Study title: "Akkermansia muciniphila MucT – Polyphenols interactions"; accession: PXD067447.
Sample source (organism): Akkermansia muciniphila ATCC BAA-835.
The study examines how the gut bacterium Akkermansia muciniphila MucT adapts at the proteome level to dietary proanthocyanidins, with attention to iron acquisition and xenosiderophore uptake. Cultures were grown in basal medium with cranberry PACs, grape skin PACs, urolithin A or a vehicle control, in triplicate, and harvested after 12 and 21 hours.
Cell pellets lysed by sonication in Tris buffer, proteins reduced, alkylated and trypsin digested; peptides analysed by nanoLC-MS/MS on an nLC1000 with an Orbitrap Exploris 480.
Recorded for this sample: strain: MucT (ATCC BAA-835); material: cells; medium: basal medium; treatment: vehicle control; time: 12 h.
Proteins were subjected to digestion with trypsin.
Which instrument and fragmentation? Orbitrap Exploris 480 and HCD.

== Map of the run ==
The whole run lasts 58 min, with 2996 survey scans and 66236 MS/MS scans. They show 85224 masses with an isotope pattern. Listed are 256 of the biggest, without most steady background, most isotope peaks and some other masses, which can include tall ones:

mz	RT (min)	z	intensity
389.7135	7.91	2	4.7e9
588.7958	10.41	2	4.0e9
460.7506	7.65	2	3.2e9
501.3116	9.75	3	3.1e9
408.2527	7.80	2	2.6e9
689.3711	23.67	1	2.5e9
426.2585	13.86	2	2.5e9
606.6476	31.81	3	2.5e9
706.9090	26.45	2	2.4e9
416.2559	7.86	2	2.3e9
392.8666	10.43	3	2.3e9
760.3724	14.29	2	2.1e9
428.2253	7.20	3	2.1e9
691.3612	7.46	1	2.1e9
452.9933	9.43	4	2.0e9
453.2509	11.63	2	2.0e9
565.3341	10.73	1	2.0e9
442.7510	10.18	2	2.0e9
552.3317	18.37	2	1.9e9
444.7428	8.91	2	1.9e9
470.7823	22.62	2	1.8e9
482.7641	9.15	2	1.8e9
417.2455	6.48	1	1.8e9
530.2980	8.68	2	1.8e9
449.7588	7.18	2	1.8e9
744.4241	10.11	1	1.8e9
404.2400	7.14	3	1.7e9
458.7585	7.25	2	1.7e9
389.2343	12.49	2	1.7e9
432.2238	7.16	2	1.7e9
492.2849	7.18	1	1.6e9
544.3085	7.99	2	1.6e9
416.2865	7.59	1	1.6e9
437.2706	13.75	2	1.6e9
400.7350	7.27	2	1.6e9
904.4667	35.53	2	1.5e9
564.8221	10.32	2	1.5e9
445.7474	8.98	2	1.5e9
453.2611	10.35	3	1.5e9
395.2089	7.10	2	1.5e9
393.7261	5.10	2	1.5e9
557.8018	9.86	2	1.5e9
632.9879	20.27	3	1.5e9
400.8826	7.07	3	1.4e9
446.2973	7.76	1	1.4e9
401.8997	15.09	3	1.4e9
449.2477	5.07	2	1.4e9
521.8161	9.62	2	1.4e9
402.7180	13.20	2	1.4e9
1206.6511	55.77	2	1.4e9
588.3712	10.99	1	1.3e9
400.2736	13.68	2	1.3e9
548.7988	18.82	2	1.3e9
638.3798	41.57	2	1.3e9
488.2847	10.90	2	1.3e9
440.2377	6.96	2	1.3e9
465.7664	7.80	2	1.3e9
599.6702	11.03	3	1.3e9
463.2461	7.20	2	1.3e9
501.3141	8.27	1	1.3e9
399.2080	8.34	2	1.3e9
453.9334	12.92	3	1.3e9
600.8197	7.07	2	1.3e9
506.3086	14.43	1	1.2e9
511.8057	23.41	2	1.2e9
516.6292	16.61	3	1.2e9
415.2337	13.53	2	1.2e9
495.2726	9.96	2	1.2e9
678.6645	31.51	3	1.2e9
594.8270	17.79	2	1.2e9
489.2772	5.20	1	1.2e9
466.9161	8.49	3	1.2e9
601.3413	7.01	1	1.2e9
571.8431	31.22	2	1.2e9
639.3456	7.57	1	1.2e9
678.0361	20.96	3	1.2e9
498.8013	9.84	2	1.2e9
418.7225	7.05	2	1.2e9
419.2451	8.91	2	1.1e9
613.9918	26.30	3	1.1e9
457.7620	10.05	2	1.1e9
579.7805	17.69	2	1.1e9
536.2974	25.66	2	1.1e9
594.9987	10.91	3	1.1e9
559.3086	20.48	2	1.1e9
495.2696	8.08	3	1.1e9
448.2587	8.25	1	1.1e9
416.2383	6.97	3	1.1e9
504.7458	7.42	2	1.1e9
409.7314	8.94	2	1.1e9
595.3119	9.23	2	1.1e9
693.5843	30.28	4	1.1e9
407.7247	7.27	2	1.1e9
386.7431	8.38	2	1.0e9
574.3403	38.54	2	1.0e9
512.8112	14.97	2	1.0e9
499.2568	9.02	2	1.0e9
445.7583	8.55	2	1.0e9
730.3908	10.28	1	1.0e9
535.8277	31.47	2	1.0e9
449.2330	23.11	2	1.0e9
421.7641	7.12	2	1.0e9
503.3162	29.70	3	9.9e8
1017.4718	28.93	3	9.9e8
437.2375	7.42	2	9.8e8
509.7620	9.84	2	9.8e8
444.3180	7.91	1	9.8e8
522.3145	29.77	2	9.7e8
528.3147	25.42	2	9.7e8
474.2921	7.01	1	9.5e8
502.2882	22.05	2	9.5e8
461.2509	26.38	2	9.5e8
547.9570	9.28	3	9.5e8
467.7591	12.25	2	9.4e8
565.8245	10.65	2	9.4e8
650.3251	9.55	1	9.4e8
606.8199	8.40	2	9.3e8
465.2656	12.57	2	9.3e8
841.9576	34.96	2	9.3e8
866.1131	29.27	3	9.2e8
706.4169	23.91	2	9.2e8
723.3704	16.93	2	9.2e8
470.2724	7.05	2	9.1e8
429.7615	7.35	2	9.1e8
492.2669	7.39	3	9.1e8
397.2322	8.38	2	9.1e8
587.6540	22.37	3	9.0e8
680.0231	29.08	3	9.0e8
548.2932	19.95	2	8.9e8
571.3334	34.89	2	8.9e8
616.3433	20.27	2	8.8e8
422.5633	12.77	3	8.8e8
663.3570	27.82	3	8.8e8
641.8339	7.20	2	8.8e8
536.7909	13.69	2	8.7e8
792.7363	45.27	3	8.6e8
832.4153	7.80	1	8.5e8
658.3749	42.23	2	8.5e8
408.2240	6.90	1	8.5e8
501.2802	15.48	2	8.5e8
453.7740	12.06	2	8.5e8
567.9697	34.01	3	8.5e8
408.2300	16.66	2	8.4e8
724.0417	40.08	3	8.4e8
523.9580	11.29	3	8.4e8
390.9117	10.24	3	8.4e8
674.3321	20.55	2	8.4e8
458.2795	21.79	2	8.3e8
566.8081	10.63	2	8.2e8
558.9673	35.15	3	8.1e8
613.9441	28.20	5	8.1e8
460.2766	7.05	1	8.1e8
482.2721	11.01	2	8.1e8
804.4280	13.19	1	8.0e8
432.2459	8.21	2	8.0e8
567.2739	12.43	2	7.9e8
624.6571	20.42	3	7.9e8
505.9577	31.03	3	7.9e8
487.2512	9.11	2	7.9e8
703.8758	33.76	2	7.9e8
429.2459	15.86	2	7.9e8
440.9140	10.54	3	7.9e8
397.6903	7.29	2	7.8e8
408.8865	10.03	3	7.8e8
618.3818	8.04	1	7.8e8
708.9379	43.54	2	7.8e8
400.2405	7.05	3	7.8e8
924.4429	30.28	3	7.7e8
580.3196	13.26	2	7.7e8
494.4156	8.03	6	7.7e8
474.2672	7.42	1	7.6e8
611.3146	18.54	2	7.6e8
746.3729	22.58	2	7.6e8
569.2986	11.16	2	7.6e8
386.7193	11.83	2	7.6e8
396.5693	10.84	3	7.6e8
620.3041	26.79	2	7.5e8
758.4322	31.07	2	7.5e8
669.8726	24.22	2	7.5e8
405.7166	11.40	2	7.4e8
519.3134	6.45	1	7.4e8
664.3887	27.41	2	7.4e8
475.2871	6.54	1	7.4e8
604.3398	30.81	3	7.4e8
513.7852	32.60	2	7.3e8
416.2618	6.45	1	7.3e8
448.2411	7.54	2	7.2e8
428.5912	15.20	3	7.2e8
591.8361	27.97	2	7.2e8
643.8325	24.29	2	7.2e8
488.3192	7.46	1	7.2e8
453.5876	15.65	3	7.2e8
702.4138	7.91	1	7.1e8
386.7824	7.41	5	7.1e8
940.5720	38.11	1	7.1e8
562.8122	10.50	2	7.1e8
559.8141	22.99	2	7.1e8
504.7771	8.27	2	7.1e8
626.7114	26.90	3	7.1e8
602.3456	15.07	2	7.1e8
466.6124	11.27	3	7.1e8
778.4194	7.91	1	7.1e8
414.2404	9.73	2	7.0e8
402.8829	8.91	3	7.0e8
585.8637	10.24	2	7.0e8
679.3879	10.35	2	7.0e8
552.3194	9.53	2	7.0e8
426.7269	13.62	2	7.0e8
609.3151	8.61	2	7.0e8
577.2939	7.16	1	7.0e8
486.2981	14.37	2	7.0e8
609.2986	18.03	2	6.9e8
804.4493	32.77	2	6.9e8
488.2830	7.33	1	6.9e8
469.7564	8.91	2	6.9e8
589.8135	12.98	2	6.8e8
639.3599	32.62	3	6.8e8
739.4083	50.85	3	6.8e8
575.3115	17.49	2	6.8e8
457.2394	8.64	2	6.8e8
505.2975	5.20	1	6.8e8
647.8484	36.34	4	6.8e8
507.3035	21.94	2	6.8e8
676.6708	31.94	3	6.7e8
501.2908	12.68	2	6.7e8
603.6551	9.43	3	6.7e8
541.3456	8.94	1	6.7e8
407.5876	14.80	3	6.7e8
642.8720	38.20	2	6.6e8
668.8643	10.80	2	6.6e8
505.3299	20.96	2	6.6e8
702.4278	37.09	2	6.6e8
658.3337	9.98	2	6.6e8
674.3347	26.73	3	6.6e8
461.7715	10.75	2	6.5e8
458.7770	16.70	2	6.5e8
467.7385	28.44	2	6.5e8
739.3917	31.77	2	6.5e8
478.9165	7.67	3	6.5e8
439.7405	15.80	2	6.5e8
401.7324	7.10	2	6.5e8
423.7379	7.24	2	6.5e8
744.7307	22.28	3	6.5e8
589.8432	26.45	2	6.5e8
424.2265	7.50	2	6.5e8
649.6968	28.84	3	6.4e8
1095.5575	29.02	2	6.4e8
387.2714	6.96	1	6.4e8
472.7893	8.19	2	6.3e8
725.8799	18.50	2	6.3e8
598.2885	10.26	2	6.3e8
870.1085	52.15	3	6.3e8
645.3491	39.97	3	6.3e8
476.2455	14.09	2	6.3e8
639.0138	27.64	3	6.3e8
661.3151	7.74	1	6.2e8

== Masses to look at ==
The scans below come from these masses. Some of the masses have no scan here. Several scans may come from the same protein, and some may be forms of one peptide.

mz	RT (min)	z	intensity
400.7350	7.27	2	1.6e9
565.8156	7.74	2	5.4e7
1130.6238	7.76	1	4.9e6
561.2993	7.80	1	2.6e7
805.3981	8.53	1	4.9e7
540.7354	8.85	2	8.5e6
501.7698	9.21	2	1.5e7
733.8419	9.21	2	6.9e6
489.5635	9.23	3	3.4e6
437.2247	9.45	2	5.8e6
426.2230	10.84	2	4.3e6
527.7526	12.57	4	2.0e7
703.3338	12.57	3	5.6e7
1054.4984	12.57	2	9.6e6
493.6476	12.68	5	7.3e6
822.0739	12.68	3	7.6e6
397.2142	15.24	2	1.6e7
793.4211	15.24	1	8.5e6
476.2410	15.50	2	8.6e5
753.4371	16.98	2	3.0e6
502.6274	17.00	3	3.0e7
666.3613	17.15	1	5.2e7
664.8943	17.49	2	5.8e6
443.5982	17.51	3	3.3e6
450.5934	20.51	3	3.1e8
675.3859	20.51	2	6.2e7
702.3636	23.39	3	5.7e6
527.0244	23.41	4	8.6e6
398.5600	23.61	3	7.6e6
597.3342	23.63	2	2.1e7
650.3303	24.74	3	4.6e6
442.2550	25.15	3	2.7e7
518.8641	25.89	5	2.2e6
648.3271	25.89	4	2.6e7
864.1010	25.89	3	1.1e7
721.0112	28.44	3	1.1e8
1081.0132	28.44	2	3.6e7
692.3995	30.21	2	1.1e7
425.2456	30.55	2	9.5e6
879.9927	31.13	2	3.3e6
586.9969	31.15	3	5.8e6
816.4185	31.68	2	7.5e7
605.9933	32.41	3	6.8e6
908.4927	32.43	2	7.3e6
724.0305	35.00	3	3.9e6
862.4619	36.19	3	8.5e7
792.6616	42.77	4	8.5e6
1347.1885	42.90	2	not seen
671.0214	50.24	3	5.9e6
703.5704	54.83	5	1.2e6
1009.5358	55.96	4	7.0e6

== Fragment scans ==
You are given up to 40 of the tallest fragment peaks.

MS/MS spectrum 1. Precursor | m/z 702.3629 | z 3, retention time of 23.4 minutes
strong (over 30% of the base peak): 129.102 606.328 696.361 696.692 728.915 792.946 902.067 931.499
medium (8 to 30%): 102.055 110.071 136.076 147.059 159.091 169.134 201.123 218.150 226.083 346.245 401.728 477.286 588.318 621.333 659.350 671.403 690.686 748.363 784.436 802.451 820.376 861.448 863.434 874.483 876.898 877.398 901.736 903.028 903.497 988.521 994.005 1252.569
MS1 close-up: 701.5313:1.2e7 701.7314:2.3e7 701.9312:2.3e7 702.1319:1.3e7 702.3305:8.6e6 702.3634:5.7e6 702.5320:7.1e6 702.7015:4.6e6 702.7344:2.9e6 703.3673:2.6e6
What it could be:
#1 ENGGYQDAKEVEKVLNRR, high, 90%
What each peak is:
  102.06 a1
  136.08 immonium Y
  226.08 b2-H2O
  621.33 y16³⁺
  659.35 y17³⁺
  671.40 y11²⁺
  696.36 prec-H2O³⁺
  696.69 prec-NH3³⁺
  728.92 y12²⁺
  784.44 y13-NH3²⁺
  792.95 y13²⁺
  874.48 y14²⁺
  931.50 y16²⁺
  988.52 y17²⁺

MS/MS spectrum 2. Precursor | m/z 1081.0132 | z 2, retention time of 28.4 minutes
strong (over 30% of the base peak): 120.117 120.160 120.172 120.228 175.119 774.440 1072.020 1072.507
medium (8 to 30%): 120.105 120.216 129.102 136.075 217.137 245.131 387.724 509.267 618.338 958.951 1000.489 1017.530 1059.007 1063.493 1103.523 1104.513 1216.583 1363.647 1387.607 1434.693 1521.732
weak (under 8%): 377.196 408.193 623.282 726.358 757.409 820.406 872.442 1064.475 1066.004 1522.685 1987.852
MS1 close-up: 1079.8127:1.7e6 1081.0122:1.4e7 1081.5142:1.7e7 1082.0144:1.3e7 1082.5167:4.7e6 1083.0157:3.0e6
What it could be:
#1 MLYNTSAFSEQDRGALMAR, very high, 99%
What each peak is:
  136.08 immonium Y
  175.12 y1
  217.14 a2
  245.13 b2
  377.20 y3
  408.19 b3
  509.27 y9²⁺
  618.34 y6
  623.28 b5
  726.36 y13²⁺
  757.41 y7-NH3
  774.44 y7
  820.41 y15²⁺
  872.44 y8-NH3
  958.95 y17²⁺
  1000.49 y9-NH3
  1017.53 y9
  1072.02 prec-H2O²⁺
  1072.51 prec-NH3²⁺
  1216.58 y11-NH3
  1363.65 y12-NH3
  1434.69 y13-NH3

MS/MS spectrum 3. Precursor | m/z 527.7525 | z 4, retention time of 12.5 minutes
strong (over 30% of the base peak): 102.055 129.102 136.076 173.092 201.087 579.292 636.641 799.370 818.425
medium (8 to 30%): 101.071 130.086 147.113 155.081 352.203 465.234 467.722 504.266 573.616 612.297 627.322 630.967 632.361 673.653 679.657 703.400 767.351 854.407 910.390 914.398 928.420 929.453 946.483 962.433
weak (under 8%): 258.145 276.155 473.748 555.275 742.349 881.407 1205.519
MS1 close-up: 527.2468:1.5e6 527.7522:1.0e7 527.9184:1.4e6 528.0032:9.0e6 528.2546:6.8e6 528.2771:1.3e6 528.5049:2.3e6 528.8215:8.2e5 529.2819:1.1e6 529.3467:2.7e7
What it could be:
#1 AEGDLRENGGYQDAKEVEK, very high, 99%
What each peak is:
  101.07 immonium Q
  102.06 immonium E
  129.10 y1-H2O
  130.09 y1-NH3
  136.08 immonium Y
  147.11 y1
  173.09 a2
  201.09 b2
  258.15 y2-H2O
  276.16 y2
  352.20 y6²⁺
  465.23 y8-NH3²⁺
  473.75 y8²⁺
  504.27 y4
  555.28 y9²⁺
  579.29 y15³⁺
  612.30 y11²⁺
  632.36 y5
  636.64 y17³⁺
  679.66 y18³⁺
  703.40 y6
  818.43 y7
  929.45 y8-NH3
  946.48 y8

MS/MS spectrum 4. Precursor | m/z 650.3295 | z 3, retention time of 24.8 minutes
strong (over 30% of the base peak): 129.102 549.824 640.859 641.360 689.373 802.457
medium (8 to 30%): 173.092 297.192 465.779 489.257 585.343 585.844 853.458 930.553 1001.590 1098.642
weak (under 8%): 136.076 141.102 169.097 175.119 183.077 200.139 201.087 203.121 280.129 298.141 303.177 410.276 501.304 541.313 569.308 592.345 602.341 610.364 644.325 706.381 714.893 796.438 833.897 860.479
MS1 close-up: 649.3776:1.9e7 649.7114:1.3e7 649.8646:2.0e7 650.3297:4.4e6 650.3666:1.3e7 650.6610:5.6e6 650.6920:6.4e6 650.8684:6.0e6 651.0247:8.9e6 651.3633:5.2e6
Compared with scan 1, this peptide measures about 156.10 Da lighter. Moved by the same mass, divided by the ion's charge: scan 1's y13²⁺ to 714.89 (y12²⁺ here), y14²⁺ to 796.44 (y13²⁺ here), y16²⁺ to 853.46 (y15²⁺ here).
What it could be:
#1 ENGGYQDAKEVEKVLNR, high, 90%
What each peak is:
  136.08 immonium Y
  175.12 y1
  644.33 prec-H2O³⁺
  706.38 y12-NH3²⁺
  714.89 y12²⁺
  796.44 y13²⁺
  853.46 y15²⁺
Apparently also in the isolation window: EAPAKLSLWQR [z=2] - b2 201.09, b3 298.14, y2 303.18, y3 489.26, y4 602.34, y5 689.37, y6 802.46, y7 930.55, y8 1001.59, y9 1098.64

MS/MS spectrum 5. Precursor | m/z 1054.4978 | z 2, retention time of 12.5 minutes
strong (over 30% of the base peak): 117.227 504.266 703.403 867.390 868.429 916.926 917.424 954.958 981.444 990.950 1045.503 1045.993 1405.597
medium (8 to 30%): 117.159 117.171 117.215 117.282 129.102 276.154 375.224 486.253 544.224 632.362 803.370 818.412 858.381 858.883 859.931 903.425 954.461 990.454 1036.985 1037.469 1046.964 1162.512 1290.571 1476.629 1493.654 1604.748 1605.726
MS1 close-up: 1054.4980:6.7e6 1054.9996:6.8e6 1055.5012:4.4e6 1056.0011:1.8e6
The same neutral mass as scan 3, in a different charge state and at about the same time. The peaks in common include scan 3's y2, y4, y5 and y6.
What it could be:
#1 AEGDLRENGGYQDAKEVEK, very high, 99%
What each peak is:
  129.10 y1-H2O
  276.15 y2
  375.22 y3
  486.25 y4-H2O
  504.27 y4
  632.36 y5
  703.40 y6
  858.38 b16-H2O²⁺
  858.88 b16-NH3²⁺
  867.39 b16²⁺
  868.43 y15²⁺
  916.93 b17²⁺
  917.42 b17²⁺ M+1
  954.46 y17²⁺
  954.96 y17²⁺ M+1
  981.44 b18²⁺
  1045.50 prec-H2O²⁺
  1045.99 prec-NH3²⁺
  1162.51 b11
  1290.57 b12
  1405.60 b13
  1476.63 b14

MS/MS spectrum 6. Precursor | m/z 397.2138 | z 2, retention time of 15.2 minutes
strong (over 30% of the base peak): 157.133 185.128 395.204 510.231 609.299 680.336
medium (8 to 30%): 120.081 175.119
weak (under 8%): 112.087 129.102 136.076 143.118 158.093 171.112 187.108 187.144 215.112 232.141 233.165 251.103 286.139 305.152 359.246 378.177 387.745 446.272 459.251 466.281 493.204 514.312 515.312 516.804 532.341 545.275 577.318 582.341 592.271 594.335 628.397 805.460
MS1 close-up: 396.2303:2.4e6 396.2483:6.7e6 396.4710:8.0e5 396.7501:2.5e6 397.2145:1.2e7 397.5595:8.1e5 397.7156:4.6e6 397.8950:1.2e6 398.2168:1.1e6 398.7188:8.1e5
What it could be:
#1 LAVDYGR, very high, 99%
What each peak is:
  112.09 immonium R-NH3
  136.08 immonium Y
  143.12 internal-AV-CO
  157.13 a2
  158.09 y1-NH3
  171.11 internal-AV
  175.12 y1
  185.13 b2
  215.11 y2-NH3
  232.14 y2
  286.14 internal-AVD
  305.15 y5²⁺
  378.18 y3-NH3
  395.20 y3
  493.20 y4-NH3
  510.23 y4
  592.27 y5-NH3
  609.30 y5
  680.34 y6

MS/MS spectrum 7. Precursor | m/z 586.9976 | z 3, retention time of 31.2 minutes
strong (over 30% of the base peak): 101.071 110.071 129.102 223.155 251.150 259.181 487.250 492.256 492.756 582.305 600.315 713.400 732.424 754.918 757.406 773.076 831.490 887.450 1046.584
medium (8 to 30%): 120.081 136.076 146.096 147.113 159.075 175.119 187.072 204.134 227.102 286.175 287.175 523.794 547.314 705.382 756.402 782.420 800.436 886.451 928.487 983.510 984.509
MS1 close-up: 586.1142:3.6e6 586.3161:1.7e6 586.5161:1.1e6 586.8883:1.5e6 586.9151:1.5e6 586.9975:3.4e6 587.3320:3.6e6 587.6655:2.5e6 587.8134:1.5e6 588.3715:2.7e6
What it could be:
#1 HIVSYLSQVGKELTGK, very high, 99%
What each peak is:
  101.07 immonium Q
  110.07 immonium H
  129.10 y1-H2O
  136.08 immonium Y
  147.11 y1
  159.08 internal-TG
  204.13 y2
  223.16 a2
  251.15 b2
  287.18 y3-H2O
  523.79 y10²⁺
  547.31 y5
  582.31 b5-H2O
  600.32 b5
  705.38 y13²⁺
  713.40 b6
  732.42 y7
  754.92 y14²⁺
  782.42 b7-H2O
  800.44 b7
  831.49 y8
  928.49 b8
  1046.58 y10

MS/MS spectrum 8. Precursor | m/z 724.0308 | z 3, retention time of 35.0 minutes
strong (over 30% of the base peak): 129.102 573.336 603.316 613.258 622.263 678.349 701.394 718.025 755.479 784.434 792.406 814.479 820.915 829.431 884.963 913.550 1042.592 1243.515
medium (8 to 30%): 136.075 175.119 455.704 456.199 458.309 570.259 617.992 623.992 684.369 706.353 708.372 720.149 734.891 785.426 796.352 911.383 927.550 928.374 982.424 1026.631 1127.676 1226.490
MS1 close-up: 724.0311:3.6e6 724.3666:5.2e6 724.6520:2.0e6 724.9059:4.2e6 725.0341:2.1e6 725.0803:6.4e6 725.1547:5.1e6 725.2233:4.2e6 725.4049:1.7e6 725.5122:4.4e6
What it could be:
#1 QQSRSPEDAEDILQDALVR, high, 90%
What each peak is:
  175.12 y1
  455.70 b8-H2O²⁺
  456.20 b8-NH3²⁺
  458.31 y4
  570.26 b5-NH3
  573.34 y5
  613.26 b11-H2O²⁺
  622.26 b11²⁺
  684.37 y6-NH3
  701.39 y6
  718.03 prec-H2O³⁺
  792.41 y14²⁺
  796.35 b7-NH3
  814.48 y7
  911.38 b8-NH3
  982.42 b9-NH3
  1042.59 y9
  1226.49 b11-NH3
  1243.52 b11
Apparently also in the isolation window: REEDRAEILSGVLDGKTLGTPIAISVR [z=4] - y7 755.48, y9 913.55, y10 1026.63, y11 1127.68

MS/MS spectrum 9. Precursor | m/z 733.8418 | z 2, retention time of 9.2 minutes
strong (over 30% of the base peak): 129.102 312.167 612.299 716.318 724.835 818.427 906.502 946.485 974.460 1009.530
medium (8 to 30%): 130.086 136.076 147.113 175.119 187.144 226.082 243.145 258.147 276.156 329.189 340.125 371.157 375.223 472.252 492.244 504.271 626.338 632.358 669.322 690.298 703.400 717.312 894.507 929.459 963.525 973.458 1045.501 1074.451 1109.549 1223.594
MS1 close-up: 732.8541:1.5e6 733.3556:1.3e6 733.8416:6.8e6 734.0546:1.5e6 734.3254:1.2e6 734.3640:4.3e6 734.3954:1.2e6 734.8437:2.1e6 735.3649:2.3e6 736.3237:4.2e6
Compared with scan 3, the neutral mass is about 641.31 Da lighter. The peaks in common include that scan's y1, y2, y4, y5, y6, y7, y8 and y11²⁺.
What it could be:
#1 ENGGYQDAKEVEK, very high, 99%
What each peak is:
  129.10 y1-H2O
  130.09 y1-NH3
  136.08 immonium Y
  147.11 y1
  226.08 b2-H2O
  258.15 y2-H2O
  276.16 y2
  340.13 b4-H2O
  375.22 y3
  504.27 y4
  612.30 y11²⁺
  632.36 y5
  669.32 y12²⁺
  703.40 y6
  724.84 prec-H2O²⁺
  818.43 y7
  929.46 y8-NH3
  946.49 y8
  1074.45 b10-H2O
  1109.55 y9
  1223.59 y11

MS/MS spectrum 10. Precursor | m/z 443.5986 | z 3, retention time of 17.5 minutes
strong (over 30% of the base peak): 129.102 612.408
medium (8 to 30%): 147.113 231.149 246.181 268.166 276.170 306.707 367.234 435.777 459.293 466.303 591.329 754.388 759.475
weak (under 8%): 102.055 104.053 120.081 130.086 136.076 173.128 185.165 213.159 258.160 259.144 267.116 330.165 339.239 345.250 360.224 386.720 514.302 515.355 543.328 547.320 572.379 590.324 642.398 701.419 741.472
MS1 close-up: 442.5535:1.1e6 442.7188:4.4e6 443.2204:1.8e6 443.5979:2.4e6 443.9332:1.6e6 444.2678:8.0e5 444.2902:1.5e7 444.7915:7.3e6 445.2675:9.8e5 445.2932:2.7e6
What it could be:
#1 KKELEELVNVK, very high, 99%
What each peak is:
  102.06 immonium E
  129.10 b2²⁺
  130.09 y1-NH3
  147.11 y1
  246.18 y2
  360.22 y3
  459.29 y4
  572.38 y5
  701.42 y6
Apparently also in the isolation window: KFPAVVVK [z=2] - b2 276.17, y3 345.25, y5 515.36, b5 543.33, y6 612.41, b6 642.40, y7 759.48

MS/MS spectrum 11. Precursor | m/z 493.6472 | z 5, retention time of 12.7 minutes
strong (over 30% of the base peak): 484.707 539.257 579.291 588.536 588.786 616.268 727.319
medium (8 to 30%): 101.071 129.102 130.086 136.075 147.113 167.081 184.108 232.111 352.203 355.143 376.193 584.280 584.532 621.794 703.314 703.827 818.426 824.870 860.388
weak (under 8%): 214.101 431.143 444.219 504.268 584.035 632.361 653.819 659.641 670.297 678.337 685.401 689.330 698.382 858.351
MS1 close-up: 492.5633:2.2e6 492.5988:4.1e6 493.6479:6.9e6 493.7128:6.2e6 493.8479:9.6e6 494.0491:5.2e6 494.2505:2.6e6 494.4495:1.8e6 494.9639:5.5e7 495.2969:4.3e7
Relative to scan 3, this peptide measures about 356.22 Da heavier. Shared peaks include scan 3's y1, y4, y5, y6²⁺, y7 and y15³⁺.
What it could be:
#1 ISRAEGDLRENGGYQDAKEVEK, high, 90%
What each peak is:
  101.07 immonium Q
  129.10 y1-H2O
  130.09 y1-NH3
  136.08 immonium Y
  147.11 y1
  352.20 y6²⁺
  504.27 y4
  579.29 y15³⁺
  632.36 y5
  678.34 b13²⁺
  818.43 y7
Apparently also in the isolation window: QMGMYNSR [z=2] - y3 376.19, y4 539.26, y5 670.30, y6 727.32

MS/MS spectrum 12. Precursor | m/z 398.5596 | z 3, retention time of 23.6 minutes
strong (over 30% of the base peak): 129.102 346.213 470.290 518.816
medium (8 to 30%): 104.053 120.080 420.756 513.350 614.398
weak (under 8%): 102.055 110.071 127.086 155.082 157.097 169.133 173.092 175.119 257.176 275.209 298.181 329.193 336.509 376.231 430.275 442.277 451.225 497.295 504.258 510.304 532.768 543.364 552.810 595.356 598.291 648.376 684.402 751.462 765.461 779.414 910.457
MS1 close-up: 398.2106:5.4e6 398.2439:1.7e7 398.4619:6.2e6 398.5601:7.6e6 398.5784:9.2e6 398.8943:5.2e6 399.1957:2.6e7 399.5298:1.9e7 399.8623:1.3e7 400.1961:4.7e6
What it could be:
#1 AELEHALALAR, high, 90%
What each peak is:
  102.06 immonium E
  110.07 immonium H
  173.09 a2
  175.12 y1
  376.23 y7²⁺
  430.28 y4
  497.30 y9²⁺
  543.36 y5
  552.81 y10-H2O²⁺
  614.40 y6
  751.46 y7

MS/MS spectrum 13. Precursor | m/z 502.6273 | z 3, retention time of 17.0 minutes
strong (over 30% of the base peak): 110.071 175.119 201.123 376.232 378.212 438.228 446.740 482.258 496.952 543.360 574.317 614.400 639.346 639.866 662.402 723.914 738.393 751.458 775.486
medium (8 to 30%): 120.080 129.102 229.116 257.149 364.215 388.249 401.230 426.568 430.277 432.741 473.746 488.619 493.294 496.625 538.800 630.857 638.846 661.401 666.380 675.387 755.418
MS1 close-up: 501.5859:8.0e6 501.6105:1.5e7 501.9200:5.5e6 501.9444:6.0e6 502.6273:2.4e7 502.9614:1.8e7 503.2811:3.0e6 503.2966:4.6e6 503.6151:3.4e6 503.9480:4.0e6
Against scan 12, this peptide measures about 312.20 Da heavier. Shared peaks include scan 12's y1, y4, y5, y6, y7 and y7²⁺.
What it could be:
#1 RRAELEHALALAR, very high, 99%
What each peak is:
  110.07 immonium H
  175.12 y1
  257.15 b4²⁺
  376.23 y7²⁺
  378.21 b6²⁺
  430.28 y4
  438.23 b7-NH3²⁺
  446.74 b7²⁺
  473.75 b8-NH3²⁺
  482.26 b8²⁺
  496.63 prec-H2O³⁺
  496.95 prec-NH3³⁺
  538.80 b9²⁺
  543.36 y5
  574.32 b10²⁺
  614.40 y6
  630.86 b11²⁺
  666.38 b12²⁺
  675.39 y12²⁺
  738.39 b6-NH3
  751.46 y7
  755.42 b6

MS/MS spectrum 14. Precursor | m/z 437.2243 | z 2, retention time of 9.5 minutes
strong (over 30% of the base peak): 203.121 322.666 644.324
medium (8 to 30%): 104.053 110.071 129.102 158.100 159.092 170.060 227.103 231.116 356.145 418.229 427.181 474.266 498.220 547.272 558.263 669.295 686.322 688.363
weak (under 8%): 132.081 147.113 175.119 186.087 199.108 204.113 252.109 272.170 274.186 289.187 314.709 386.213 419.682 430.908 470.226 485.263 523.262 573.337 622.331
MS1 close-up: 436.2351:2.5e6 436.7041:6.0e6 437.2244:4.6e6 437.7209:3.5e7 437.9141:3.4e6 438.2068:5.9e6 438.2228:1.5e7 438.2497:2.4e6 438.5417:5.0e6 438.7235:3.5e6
What it could be:
#1 GQDVAEVR, high, 90%
What each peak is:
  175.12 y1
  186.09 b2
  274.19 y2
  474.27 y4
  573.34 y5
  688.36 y6
Apparently also in the isolation window: MVPEEAAK [z=2] - y1 147.11, b2 231.12, y3 289.19, y4 418.23, y5 547.27, y6 644.32

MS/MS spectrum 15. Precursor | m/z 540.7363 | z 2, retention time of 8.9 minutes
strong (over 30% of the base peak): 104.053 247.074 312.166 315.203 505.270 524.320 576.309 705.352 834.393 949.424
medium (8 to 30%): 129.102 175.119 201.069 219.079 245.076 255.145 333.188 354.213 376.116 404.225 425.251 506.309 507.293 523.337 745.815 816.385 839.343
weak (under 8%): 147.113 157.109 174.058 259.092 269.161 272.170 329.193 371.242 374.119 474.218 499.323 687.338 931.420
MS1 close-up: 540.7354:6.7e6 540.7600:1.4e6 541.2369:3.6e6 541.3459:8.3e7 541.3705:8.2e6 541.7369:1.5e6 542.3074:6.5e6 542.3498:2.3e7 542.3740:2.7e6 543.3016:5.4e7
What it could be:
#1 MDEEATATGR, very high, 99%
What each peak is:
  104.05 immonium M
  157.11 y1-H2O
  175.12 y1
  219.08 a2
  245.08 internal-DE
  247.07 b2
  259.09 internal-EE
  333.19 y3
  374.12 internal-DEE
  376.12 b3
  404.23 y4
  505.27 y5
  576.31 y6
  687.34 y7-H2O
  705.35 y7
  816.39 y8-H2O
  834.39 y8
  949.42 y9

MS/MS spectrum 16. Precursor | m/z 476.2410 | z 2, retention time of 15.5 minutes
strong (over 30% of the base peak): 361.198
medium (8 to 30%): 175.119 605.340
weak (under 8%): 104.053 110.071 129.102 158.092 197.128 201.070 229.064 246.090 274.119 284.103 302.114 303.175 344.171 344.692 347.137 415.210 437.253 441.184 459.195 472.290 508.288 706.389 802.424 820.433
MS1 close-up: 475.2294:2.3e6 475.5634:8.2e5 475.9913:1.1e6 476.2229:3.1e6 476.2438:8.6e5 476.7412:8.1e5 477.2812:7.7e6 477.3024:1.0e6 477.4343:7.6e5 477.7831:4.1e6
What it could be:
#1 MNTPAYVR, very high, 99%
What each peak is:
  104.05 immonium M
  158.09 y1-NH3
  175.12 y1
  229.06 b2-NH3
  246.09 b2
  303.18 y5²⁺
  344.69 y6-H2O²⁺
  347.14 b3
  437.25 y3
  508.29 y4
  605.34 y5
  706.39 y6
  802.42 y7-H2O
  820.43 y7

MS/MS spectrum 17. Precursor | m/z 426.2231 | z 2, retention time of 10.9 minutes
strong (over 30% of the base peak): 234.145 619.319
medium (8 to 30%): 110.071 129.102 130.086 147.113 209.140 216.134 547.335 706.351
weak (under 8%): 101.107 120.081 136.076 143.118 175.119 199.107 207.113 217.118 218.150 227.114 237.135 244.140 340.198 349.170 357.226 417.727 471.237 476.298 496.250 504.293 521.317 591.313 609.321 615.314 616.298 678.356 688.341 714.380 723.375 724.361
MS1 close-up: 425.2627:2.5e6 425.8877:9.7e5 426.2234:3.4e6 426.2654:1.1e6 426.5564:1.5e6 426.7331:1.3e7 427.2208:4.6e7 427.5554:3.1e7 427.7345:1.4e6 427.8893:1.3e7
What it could be:
#1 HVFSYAK, very high, 99%
What each peak is:
  101.11 immonium K
  110.07 immonium H
  120.08 immonium F
  129.10 y1-H2O
  130.09 y1-NH3
  136.08 immonium Y
  147.11 y1
  209.14 a2
  218.15 y2
  227.11 b4-H2O²⁺
  237.14 b2
  471.24 b4
  615.31 y5
  714.38 y6
Apparently also in the isolation window: SRLFDSK [z=2] - y2 234.15, b2 244.14, y3 349.17, b3 357.23, b4 504.29, y5 609.32, b5 619.32, b6 706.35

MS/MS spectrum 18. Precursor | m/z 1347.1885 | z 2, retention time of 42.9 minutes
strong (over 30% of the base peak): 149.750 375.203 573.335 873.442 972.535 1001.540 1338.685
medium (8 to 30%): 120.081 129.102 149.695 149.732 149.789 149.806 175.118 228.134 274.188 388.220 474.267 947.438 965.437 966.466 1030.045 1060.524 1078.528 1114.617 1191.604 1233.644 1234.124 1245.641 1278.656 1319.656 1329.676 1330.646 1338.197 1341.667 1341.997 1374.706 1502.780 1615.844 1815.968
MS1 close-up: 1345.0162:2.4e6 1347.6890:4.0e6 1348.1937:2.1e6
Compared with scan 14, the neutral mass is about 1819.93 Da heavier. The peaks in common include that scan's y1, y2, y4 and y5.
What it could be:
#1 NLFMEDKSIIQEMIKGQDVAEVR, very high, 99%
What each peak is:
  120.08 immonium F
  175.12 y1
  228.13 b2
  274.19 y2
  375.20 b3
  474.27 y4
  573.34 y5
  873.44 y8
  947.44 b8-H2O
  965.44 b8
  972.54 y17²⁺
  1001.54 y9
  1030.05 y18²⁺
  1060.52 b9-H2O
  1078.53 b9
  1114.62 y10
  1191.60 b10
  1319.66 b11
  1338.20 prec-H2O²⁺
  1338.69 prec-NH3²⁺
  1374.71 y12
  1502.78 y13
  1615.84 y14
  1815.97 y16

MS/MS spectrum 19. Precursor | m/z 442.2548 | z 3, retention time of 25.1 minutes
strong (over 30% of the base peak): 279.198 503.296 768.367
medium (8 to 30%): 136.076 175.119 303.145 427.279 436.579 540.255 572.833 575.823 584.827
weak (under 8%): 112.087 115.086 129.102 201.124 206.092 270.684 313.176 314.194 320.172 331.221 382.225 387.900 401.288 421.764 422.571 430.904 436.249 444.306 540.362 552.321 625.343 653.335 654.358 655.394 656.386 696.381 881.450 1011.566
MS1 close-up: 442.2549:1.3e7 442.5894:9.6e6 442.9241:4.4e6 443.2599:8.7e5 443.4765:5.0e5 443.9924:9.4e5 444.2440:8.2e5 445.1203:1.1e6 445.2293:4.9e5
What it could be:
#1 YRYGIDLLRR, very high, 99%
What each peak is:
  112.09 immonium R-NH3
  136.08 immonium Y
  175.12 y1
  270.68 y4-NH3²⁺
  279.20 y4²⁺
  303.15 b2-NH3
  314.19 y2-NH3
  320.17 b2
  331.22 y2
  387.90 y9³⁺
  421.76 y7²⁺
  427.28 y3-NH3
  436.25 prec-H2O³⁺
  436.58 prec-NH3³⁺
  444.31 y3
  503.30 y8²⁺
  540.26 b4
  540.36 y4-NH3
  572.83 y9-NH3²⁺
  575.82 b9²⁺
  625.34 a5
  653.34 b5
  655.39 y5-NH3
  768.37 b6
  881.45 b7

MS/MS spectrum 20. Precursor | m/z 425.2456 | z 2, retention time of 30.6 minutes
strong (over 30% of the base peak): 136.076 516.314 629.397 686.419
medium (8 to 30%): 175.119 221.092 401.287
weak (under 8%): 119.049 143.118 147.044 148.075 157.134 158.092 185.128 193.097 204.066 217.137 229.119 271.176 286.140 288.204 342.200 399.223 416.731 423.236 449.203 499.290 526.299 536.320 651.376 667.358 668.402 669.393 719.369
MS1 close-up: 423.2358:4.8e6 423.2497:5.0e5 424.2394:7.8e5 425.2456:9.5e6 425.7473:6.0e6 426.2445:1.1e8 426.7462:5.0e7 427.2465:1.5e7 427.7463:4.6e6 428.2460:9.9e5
What it could be:
#1 YGIDLLR, high, 95%
What each peak is:
  136.08 immonium Y
  158.09 y1-NH3
  175.12 y1
  193.10 a2
  221.09 b2
  229.12 internal-ID
  271.18 y2-NH3
  286.14 internal-GID
  288.20 y2
  342.20 internal-IDL
  399.22 internal-GIDL
  401.29 y3
  416.73 prec-NH3²⁺
  449.20 b4
  499.29 y4-NH3
  516.31 y4
  629.40 y5
  668.40 y6-H2O
  669.39 y6-NH3
  686.42 y6

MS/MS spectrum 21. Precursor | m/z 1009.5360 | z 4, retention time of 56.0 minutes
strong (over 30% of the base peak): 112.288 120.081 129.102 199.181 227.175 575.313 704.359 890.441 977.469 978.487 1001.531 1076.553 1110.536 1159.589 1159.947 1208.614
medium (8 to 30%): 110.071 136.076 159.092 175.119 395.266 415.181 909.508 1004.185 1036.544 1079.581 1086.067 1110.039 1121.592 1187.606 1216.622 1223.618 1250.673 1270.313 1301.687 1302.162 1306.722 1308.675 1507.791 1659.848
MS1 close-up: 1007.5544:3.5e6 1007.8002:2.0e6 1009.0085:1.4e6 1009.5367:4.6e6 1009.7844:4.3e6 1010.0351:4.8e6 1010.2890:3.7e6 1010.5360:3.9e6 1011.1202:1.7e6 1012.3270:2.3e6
What it could be:
#1 IISVFPDLHAIVLDALVDNSDKPEPIFVSWESLEAR, high, 90%
What each peak is:
  110.07 immonium H
  120.08 immonium F
  159.09 immonium W
  175.12 y1
  199.18 a2
  227.18 b2
  395.27 b4-H2O
  575.31 y5
  704.36 y6
  890.44 y7
  977.47 y8
  1076.55 y9
  1110.04 y19²⁺
  1110.54 y19²⁺ M+1
  1159.59 y20²⁺
  1223.62 y10
  1270.31 y34³⁺
  1301.69 b24²⁺
  1659.85 y14

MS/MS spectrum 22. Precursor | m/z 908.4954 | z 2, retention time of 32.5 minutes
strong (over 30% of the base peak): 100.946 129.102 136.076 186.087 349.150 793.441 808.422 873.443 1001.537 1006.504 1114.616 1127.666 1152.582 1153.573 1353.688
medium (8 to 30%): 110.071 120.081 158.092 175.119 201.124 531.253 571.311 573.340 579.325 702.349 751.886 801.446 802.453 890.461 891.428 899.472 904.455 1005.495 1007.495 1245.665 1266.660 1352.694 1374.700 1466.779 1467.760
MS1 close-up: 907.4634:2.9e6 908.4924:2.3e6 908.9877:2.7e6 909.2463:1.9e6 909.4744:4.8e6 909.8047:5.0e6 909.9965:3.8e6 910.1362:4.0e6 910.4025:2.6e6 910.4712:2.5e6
Against scan 18, this peptide measures about 877.39 Da lighter. Recurring here: scan 18's y1, y5, y8, y9, y10 and y12.
What it could be:
#1 SIIQEMIKGQDVAEVR, high, 90%
What each peak is:
  158.09 y1-NH3
  175.12 y1
  201.12 b2
  571.31 b5
  573.34 y5
  702.35 b6
  751.89 y13²⁺
  808.42 y14²⁺
  873.44 y8
  899.47 prec-H2O²⁺
  1001.54 y9
  1114.62 y10
  1245.67 y11
  1374.70 y12
Apparently also in the isolation window: NAYISIFTCPSVAKDGK [z=2] - b2 186.09, b3 349.15, y8 801.45, y9 904.46, y13 1352.69

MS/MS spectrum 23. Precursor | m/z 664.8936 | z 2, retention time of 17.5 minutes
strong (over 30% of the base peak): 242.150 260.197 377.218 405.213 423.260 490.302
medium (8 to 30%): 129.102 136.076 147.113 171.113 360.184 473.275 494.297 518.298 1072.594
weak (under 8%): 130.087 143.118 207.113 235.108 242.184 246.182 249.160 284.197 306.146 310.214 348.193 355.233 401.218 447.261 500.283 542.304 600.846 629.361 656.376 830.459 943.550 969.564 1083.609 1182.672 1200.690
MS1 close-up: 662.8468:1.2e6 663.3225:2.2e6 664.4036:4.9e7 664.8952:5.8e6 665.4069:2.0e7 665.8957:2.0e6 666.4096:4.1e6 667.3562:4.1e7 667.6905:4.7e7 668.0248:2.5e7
What it could be:
#1 KKELEELVNVK, high, 90%
What each peak is:
  129.10 y1-H2O
  130.09 y1-NH3
  147.11 y1
  246.18 y2
  542.30 b9²⁺
  600.85 y10²⁺
  656.38 prec-NH3²⁺
  830.46 y7
  943.55 y8
  969.56 b8
  1072.59 y9
  1083.61 b9
  1182.67 b10
  1200.69 y10

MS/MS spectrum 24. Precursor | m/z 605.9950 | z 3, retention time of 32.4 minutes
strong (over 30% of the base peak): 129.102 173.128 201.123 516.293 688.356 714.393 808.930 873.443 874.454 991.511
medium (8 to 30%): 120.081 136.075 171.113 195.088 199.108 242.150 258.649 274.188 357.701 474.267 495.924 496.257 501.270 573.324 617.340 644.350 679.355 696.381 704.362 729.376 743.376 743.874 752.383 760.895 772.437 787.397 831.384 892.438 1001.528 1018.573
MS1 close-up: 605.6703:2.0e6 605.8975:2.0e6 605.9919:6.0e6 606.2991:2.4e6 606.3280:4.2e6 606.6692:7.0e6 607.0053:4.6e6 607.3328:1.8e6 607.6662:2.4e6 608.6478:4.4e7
The same neutral mass as scan 22, at another charge and at about the same time. Recurring here: scan 22's b2, y8 and y9.
What it could be:
#1 SIIQEMIKGQDVAEVR, high, 90%
What each peak is:
  173.13 a2
  201.12 b2
  274.19 y2
  474.27 y4
  501.27 y9²⁺
  688.36 y6
  743.38 y13-NH3²⁺
  743.87 y13-NH3²⁺ M+1
  873.44 y8
  874.45 y8 M+1
  1001.53 y9

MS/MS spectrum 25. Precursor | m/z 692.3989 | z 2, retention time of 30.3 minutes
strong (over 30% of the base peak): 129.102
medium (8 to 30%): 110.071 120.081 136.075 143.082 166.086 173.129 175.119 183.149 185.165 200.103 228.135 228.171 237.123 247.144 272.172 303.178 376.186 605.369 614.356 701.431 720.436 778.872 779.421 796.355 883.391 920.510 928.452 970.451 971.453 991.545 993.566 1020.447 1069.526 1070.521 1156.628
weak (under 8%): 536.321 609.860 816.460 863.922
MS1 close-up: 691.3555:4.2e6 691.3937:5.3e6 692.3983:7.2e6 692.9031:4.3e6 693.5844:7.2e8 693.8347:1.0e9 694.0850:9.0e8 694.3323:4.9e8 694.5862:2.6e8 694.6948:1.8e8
What it could be:
#1 KVYTITKIEAAF, high, 90%
What each peak is:
  120.08 immonium F
  136.08 immonium Y
  166.09 y1
  228.17 b2
  237.12 y2
  605.37 b5
  609.86 b11²⁺
  993.57 y9
  1156.63 y10

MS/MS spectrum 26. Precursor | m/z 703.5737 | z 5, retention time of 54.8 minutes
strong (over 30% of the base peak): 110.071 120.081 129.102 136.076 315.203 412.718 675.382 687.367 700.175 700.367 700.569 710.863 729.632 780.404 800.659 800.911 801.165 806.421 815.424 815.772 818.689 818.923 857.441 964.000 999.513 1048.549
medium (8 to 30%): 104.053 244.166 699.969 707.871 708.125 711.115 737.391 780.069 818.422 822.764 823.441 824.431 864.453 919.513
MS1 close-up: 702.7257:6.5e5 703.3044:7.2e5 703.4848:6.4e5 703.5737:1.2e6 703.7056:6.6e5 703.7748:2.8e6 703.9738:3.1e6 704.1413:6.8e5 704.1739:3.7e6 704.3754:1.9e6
What it could be:
#1 RIYLEMLEKEGMQPIREVVEFVHSLGDAPK, high, 90%
What each peak is:
  104.05 immonium M
  110.07 immonium H
  120.08 immonium F
  129.10 y1-H2O
  136.08 immonium Y
  244.17 y2
  315.20 y3
  412.72 y8²⁺
  675.38 b5
  687.37 y7
  699.97 prec-H2O⁵⁺
  700.18 prec-NH3⁵⁺
  780.07 y21³⁺
  780.40 y21³⁺ M+1
  806.42 b6
  815.42 b20³⁺
  822.76 y22³⁺
  824.43 y8
  864.45 b21³⁺
  919.51 b7
  1048.55 b8

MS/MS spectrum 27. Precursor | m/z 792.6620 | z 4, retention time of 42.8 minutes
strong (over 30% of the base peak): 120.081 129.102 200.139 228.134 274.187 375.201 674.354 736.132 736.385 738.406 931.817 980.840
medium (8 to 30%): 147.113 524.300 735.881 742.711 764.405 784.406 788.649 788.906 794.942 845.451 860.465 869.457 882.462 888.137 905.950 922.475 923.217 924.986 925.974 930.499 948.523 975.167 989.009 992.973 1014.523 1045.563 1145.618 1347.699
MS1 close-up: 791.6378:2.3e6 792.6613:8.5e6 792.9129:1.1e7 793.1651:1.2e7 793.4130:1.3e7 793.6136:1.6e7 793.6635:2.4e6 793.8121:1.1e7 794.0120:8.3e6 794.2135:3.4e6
Against scan 18, this peptide measures about 474.26 Da heavier. Recurring here: scan 18's b2 and b3. Shifted by that mass: that scan's y4 to 948.52 (y8 here), y8 to 1347.70 (y12 here).
What it could be:
#1 NLFMEDKSIIQEMIKGQDVAEVRQFAK, very high, 99%
What each peak is:
  120.08 immonium F
  129.10 y1-H2O
  147.11 y1
  200.14 a2
  228.13 b2
  375.20 b3
  524.30 y9²⁺
  674.35 y12²⁺
  735.88 y25⁴⁺
  736.13 y25⁴⁺ M+1
  736.39 y25⁴⁺ M+2
  738.41 y13²⁺
  794.94 y14²⁺
  860.47 y15²⁺
  888.14 y23³⁺
  924.99 y16²⁺
  930.50 y8-H2O
  931.82 y24³⁺
  948.52 y8
  980.84 y25³⁺
  989.01 y17²⁺
  1045.56 y18²⁺
  1145.62 y20²⁺
  1347.70 y12

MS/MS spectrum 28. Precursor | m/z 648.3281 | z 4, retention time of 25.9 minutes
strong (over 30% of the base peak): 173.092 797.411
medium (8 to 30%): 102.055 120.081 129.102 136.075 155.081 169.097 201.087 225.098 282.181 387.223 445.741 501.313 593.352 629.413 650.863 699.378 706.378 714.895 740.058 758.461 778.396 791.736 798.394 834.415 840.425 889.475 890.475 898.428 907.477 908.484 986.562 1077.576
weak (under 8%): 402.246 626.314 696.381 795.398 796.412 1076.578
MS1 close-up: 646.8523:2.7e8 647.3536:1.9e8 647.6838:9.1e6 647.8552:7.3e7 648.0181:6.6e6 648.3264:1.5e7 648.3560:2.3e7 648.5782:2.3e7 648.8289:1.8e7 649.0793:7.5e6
Compared with scan 3, the neutral mass is about 482.30 Da heavier. The peaks in common include that scan's b2. Moved by the same mass, divided by the ion's charge: that scan's y1 to 629.41 (y5 here), y2 to 758.46 (y6 here), y4 to 986.56 (y8 here), y6²⁺ to 593.35 (y10²⁺ here), y8²⁺ to 714.90 (y12²⁺ here).
What it could be:
#1 AEGDLRENGGYQDAKEVEKVLNR, very high, 99%
What each peak is:
  102.06 immonium E
  136.08 immonium Y
  173.09 a2
  201.09 b2
  402.25 y3
  501.31 y4
  593.35 y10²⁺
  629.41 y5
  650.86 y11²⁺
  706.38 y12-NH3²⁺
  714.90 y12²⁺
  740.06 y19³⁺
  758.46 y6
  778.40 y20³⁺
  796.41 y13²⁺
  797.41 y21³⁺
  840.43 y22³⁺
  986.56 y8

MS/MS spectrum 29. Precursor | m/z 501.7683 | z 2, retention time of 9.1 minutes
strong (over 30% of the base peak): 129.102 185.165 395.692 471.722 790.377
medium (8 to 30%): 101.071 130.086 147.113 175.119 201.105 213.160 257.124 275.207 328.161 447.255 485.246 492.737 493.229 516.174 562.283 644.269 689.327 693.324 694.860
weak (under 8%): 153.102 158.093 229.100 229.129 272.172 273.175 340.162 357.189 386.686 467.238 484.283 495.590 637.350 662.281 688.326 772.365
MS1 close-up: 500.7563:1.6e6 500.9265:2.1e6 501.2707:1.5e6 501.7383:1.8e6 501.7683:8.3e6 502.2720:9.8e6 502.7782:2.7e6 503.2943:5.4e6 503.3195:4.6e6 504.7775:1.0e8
What it could be:
#1 IVPMDGDKK, very high, 99%
What each peak is:
  129.10 y1-H2O
  130.09 y1-NH3
  147.11 y1
  185.17 a2
  201.11 internal-PM-CO
  213.16 b2
  229.10 internal-PM
  275.21 y2
  386.69 y7-H2O²⁺
  395.69 y7²⁺
  447.26 y4
  516.17 internal-PMDGD
  562.28 y5
  644.27 internal-PMDGDK
  693.32 y6
  772.37 y7-H2O
  790.38 y7

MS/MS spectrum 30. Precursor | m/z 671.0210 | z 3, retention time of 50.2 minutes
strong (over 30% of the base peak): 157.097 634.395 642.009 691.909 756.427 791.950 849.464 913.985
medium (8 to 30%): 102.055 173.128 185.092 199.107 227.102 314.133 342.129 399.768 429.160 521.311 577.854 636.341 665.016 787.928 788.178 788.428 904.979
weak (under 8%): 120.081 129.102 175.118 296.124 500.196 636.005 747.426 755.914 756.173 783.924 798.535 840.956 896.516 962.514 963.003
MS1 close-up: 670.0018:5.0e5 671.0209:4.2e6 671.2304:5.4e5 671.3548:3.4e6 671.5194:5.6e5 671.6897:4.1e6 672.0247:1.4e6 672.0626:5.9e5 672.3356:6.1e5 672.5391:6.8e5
What it could be:
#1 SPEDAEDILQDALVRLAR, very high, 99%
What each peak is:
  102.06 immonium E
  157.10 a2
  175.12 y1
  185.09 b2
  199.11 internal-PE-CO
  227.10 internal-PE
  296.12 b3-H2O
  314.13 b3
  342.13 internal-PED
  399.77 y7²⁺
  429.16 b4
  500.20 b5
  521.31 y9²⁺
  577.85 y10²⁺
  634.40 y11²⁺
  642.01 y17³⁺
  665.02 prec-H2O³⁺
  691.91 y12²⁺
  747.43 y13-H2O²⁺
  756.43 y13²⁺
  791.95 y14²⁺
  798.54 y7
  840.96 y15-NH3²⁺
  849.46 y15²⁺
  904.98 y16-H2O²⁺
  913.99 y16²⁺
  962.51 y17²⁺

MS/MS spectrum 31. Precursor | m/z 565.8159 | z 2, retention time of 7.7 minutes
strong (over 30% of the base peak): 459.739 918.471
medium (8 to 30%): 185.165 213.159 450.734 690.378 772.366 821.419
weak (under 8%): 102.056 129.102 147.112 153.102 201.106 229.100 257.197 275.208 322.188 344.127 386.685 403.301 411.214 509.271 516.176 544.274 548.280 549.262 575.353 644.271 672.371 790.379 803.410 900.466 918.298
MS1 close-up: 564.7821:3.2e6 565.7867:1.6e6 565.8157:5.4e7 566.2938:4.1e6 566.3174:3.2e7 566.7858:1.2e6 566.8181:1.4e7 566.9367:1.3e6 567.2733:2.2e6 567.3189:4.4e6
Compared with scan 29, the neutral mass is about 128.10 Da heavier. The peaks in common include that scan's b2, y1 and y2. Moved by the same mass, divided by the ion's charge: that scan's y4 to 575.35 (y5 here), y5 to 690.38 (y6 here), y6 to 821.42 (y7 here), y7 to 918.47 (y8 here), y7²⁺ to 459.74 (y8²⁺ here).
What it could be:
#1 IVPMDGDKKK, very high, 99%
What each peak is:
  129.10 y1-H2O
  147.11 y1
  185.17 a2
  201.11 internal-PM-CO
  213.16 b2
  229.10 internal-PM
  257.20 y2-H2O
  275.21 y2
  344.13 internal-PMD
  403.30 y3
  411.21 y7²⁺
  450.73 y8-H2O²⁺
  459.74 y8²⁺
  509.27 y9²⁺
  516.18 internal-PMDGD
  575.35 y5
  644.27 internal-PMDGDK
  672.37 y6-H2O
  690.38 y6
  803.41 y7-H2O
  821.42 y7
  900.47 y8-H2O
  918.47 y8

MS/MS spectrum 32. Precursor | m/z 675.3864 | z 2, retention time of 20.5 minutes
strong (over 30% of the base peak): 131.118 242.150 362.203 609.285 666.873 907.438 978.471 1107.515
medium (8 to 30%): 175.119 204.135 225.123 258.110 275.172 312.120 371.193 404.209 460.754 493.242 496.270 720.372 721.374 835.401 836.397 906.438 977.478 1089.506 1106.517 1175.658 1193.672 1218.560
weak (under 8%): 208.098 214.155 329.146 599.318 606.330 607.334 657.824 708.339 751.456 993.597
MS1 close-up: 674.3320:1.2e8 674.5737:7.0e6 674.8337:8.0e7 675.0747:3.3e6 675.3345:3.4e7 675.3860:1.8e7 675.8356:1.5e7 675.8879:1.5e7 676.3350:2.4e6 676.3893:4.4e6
Against scan 13, the neutral mass is about 156.10 Da lighter. Recurring here: that scan's y1 and y7. Moved by the same mass, divided by the ion's charge: that scan's b6 to 599.32 (b5 here), b8²⁺ to 404.21 (b7²⁺ here), b9²⁺ to 460.75 (b8²⁺ here), b10²⁺ to 496.27 (b9²⁺ here).
What it could be:
#1 RAELEHALALAR, very high, 99%
What each peak is:
  175.12 y1
  404.21 b7²⁺
  460.75 b8²⁺
  496.27 b9²⁺
  599.32 b5
  666.87 prec-NH3²⁺
  751.46 y7
  993.60 y9
  1175.66 b11
  1193.67 y11
Apparently also in the isolation window: LQEAADNLMSAGK [z=2] - y2 204.14, b2 242.15, y3 275.17, y4 362.20, b3 371.19, y5 493.24, y6 606.33, y7 720.37, y8 835.40, y9 906.44, y10 977.48, y11 1106.52

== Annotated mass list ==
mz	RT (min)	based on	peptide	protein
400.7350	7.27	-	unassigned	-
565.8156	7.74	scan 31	IVPMDGDKKK	GreA/GreB family elongation factor (B2UNZ9)
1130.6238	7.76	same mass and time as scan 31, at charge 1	IVPMDGDKKK	GreA/GreB family elongation factor (B2UNZ9)
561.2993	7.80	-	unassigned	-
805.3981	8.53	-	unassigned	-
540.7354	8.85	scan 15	MDEEATATGR	XRE family transcriptional regulator (B2UPD2)
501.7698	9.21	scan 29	IVPMDGDKK	GreA/GreB family elongation factor (B2UNZ9)
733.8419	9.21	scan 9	ENGGYQDAKEVEK	GreA/GreB family elongation factor (B2UNZ9)
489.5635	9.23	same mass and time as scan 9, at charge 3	ENGGYQDAKEVEK	GreA/GreB family elongation factor (B2UNZ9)
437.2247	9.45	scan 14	GQDVAEVR	GreA/GreB family elongation factor (B2UNZ9)
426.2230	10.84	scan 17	HVFSYAK	XRE family transcriptional regulator (B2UPD2)
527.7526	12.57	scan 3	AEGDLRENGGYQDAKEVEK	GreA/GreB family elongation factor (B2UNZ9)
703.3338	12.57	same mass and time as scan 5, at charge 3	AEGDLRENGGYQDAKEVEK	GreA/GreB family elongation factor (B2UNZ9)
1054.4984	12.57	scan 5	AEGDLRENGGYQDAKEVEK	GreA/GreB family elongation factor (B2UNZ9)
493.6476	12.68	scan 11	ISRAEGDLRENGGYQDAKEVEK	GreA/GreB family elongation factor (B2UNZ9)
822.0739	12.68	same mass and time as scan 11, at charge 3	ISRAEGDLRENGGYQDAKEVEK	GreA/GreB family elongation factor (B2UNZ9)
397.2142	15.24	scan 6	LAVDYGR	RNA polymerase, sigma-24 subunit, ECF subfamily (B2UN48)
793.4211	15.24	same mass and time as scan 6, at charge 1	LAVDYGR	RNA polymerase, sigma-24 subunit, ECF subfamily (B2UN48)
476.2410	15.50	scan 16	MNTPAYVR	RNA polymerase, sigma-24 subunit, ECF subfamily (B2UN48)
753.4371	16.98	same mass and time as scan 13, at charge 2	RRAELEHALALAR	GreA/GreB family elongation factor (B2UNZ9)
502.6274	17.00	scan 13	RRAELEHALALAR	GreA/GreB family elongation factor (B2UNZ9)
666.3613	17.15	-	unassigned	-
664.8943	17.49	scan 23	KKELEELVNVK	GreA/GreB family elongation factor (B2UNZ9)
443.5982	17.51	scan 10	KKELEELVNVK	GreA/GreB family elongation factor (B2UNZ9)
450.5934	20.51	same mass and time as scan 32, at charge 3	RAELEHALALAR	GreA/GreB family elongation factor (B2UNZ9)
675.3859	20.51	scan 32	RAELEHALALAR	GreA/GreB family elongation factor (B2UNZ9)
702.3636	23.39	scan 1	ENGGYQDAKEVEKVLNRR	GreA/GreB family elongation factor (B2UNZ9)
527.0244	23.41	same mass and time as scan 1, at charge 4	ENGGYQDAKEVEKVLNRR	GreA/GreB family elongation factor (B2UNZ9)
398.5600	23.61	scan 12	AELEHALALAR	GreA/GreB family elongation factor (B2UNZ9)
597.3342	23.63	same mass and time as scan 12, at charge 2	AELEHALALAR	GreA/GreB family elongation factor (B2UNZ9)
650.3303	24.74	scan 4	ENGGYQDAKEVEKVLNR	GreA/GreB family elongation factor (B2UNZ9)
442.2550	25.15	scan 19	YRYGIDLLRR	RNA polymerase, sigma-24 subunit, ECF subfamily (B2UN48)
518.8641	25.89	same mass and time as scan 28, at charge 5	AEGDLRENGGYQDAKEVEKVLNR	GreA/GreB family elongation factor (B2UNZ9)
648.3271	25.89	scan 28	AEGDLRENGGYQDAKEVEKVLNR	GreA/GreB family elongation factor (B2UNZ9)
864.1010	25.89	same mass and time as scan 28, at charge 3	AEGDLRENGGYQDAKEVEKVLNR	GreA/GreB family elongation factor (B2UNZ9)
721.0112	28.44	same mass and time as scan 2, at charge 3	MLYNTSAFSEQDRGALMAR	GreA/GreB family elongation factor (B2UNZ9)
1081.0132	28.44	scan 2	MLYNTSAFSEQDRGALMAR	GreA/GreB family elongation factor (B2UNZ9)
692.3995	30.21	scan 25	KVYTITKIEAAF	GreA/GreB family elongation factor (B2UNZ9)
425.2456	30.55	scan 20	YGIDLLR	RNA polymerase, sigma-24 subunit, ECF subfamily (B2UN48)
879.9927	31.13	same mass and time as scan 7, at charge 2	HIVSYLSQVGKELTGK	GreA/GreB family elongation factor (B2UNZ9)
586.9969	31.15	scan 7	HIVSYLSQVGKELTGK	GreA/GreB family elongation factor (B2UNZ9)
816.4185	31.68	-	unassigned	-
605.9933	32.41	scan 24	SIIQEMIKGQDVAEVR	GreA/GreB family elongation factor (B2UNZ9)
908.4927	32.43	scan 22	SIIQEMIKGQDVAEVR	GreA/GreB family elongation factor (B2UNZ9)
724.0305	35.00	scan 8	QQSRSPEDAEDILQDALVR	RNA polymerase, sigma-24 subunit, ECF subfamily (B2UN48)
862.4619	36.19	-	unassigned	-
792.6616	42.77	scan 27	NLFMEDKSIIQEMIKGQDVAEVRQFAK	GreA/GreB family elongation factor (B2UNZ9)
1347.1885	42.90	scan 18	NLFMEDKSIIQEMIKGQDVAEVR	GreA/GreB family elongation factor (B2UNZ9)
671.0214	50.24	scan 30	SPEDAEDILQDALVRLAR	RNA polymerase, sigma-24 subunit, ECF subfamily (B2UN48)
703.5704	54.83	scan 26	RIYLEMLEKEGMQPIREVVEFVHSLGDAPK	Beta-phosphoglucomutase family hydrolase (B2UM24)
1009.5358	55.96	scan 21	IISVFPDLHAIVLDALVDNSDKPEPIFVSWESLEAR	GreA/GreB family elongation factor (B2UNZ9)

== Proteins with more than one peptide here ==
- Scans 1, 2, 3, 4, 5, 7, 9, 10, 11, 12, 13, 14, 18, 21, 22, 23, 24, 25, 27, 28, 29, 31 and 32: 20 peptides of GreA/GreB family elongation factor (Amuc_0531, B2UNZ9). These scans cover residues 388-480, 490-528, 572-587 and 595-615 of its 615 residues.
- Scans 6, 8, 16, 19, 20 and 30: 6 peptides of RNA polymerase, sigma-24 subunit, ECF subfamily (Amuc_1842, B2UN48). These scans cover residues 13-20, 51-72, 97-103 and 186-195 of its 204 residues.
- Scans 15 and 17: 2 peptides of XRE family transcriptional regulator (Amuc_0572, B2UPD2). These scans cover residues 1-10 and 88-94 of its 109 residues.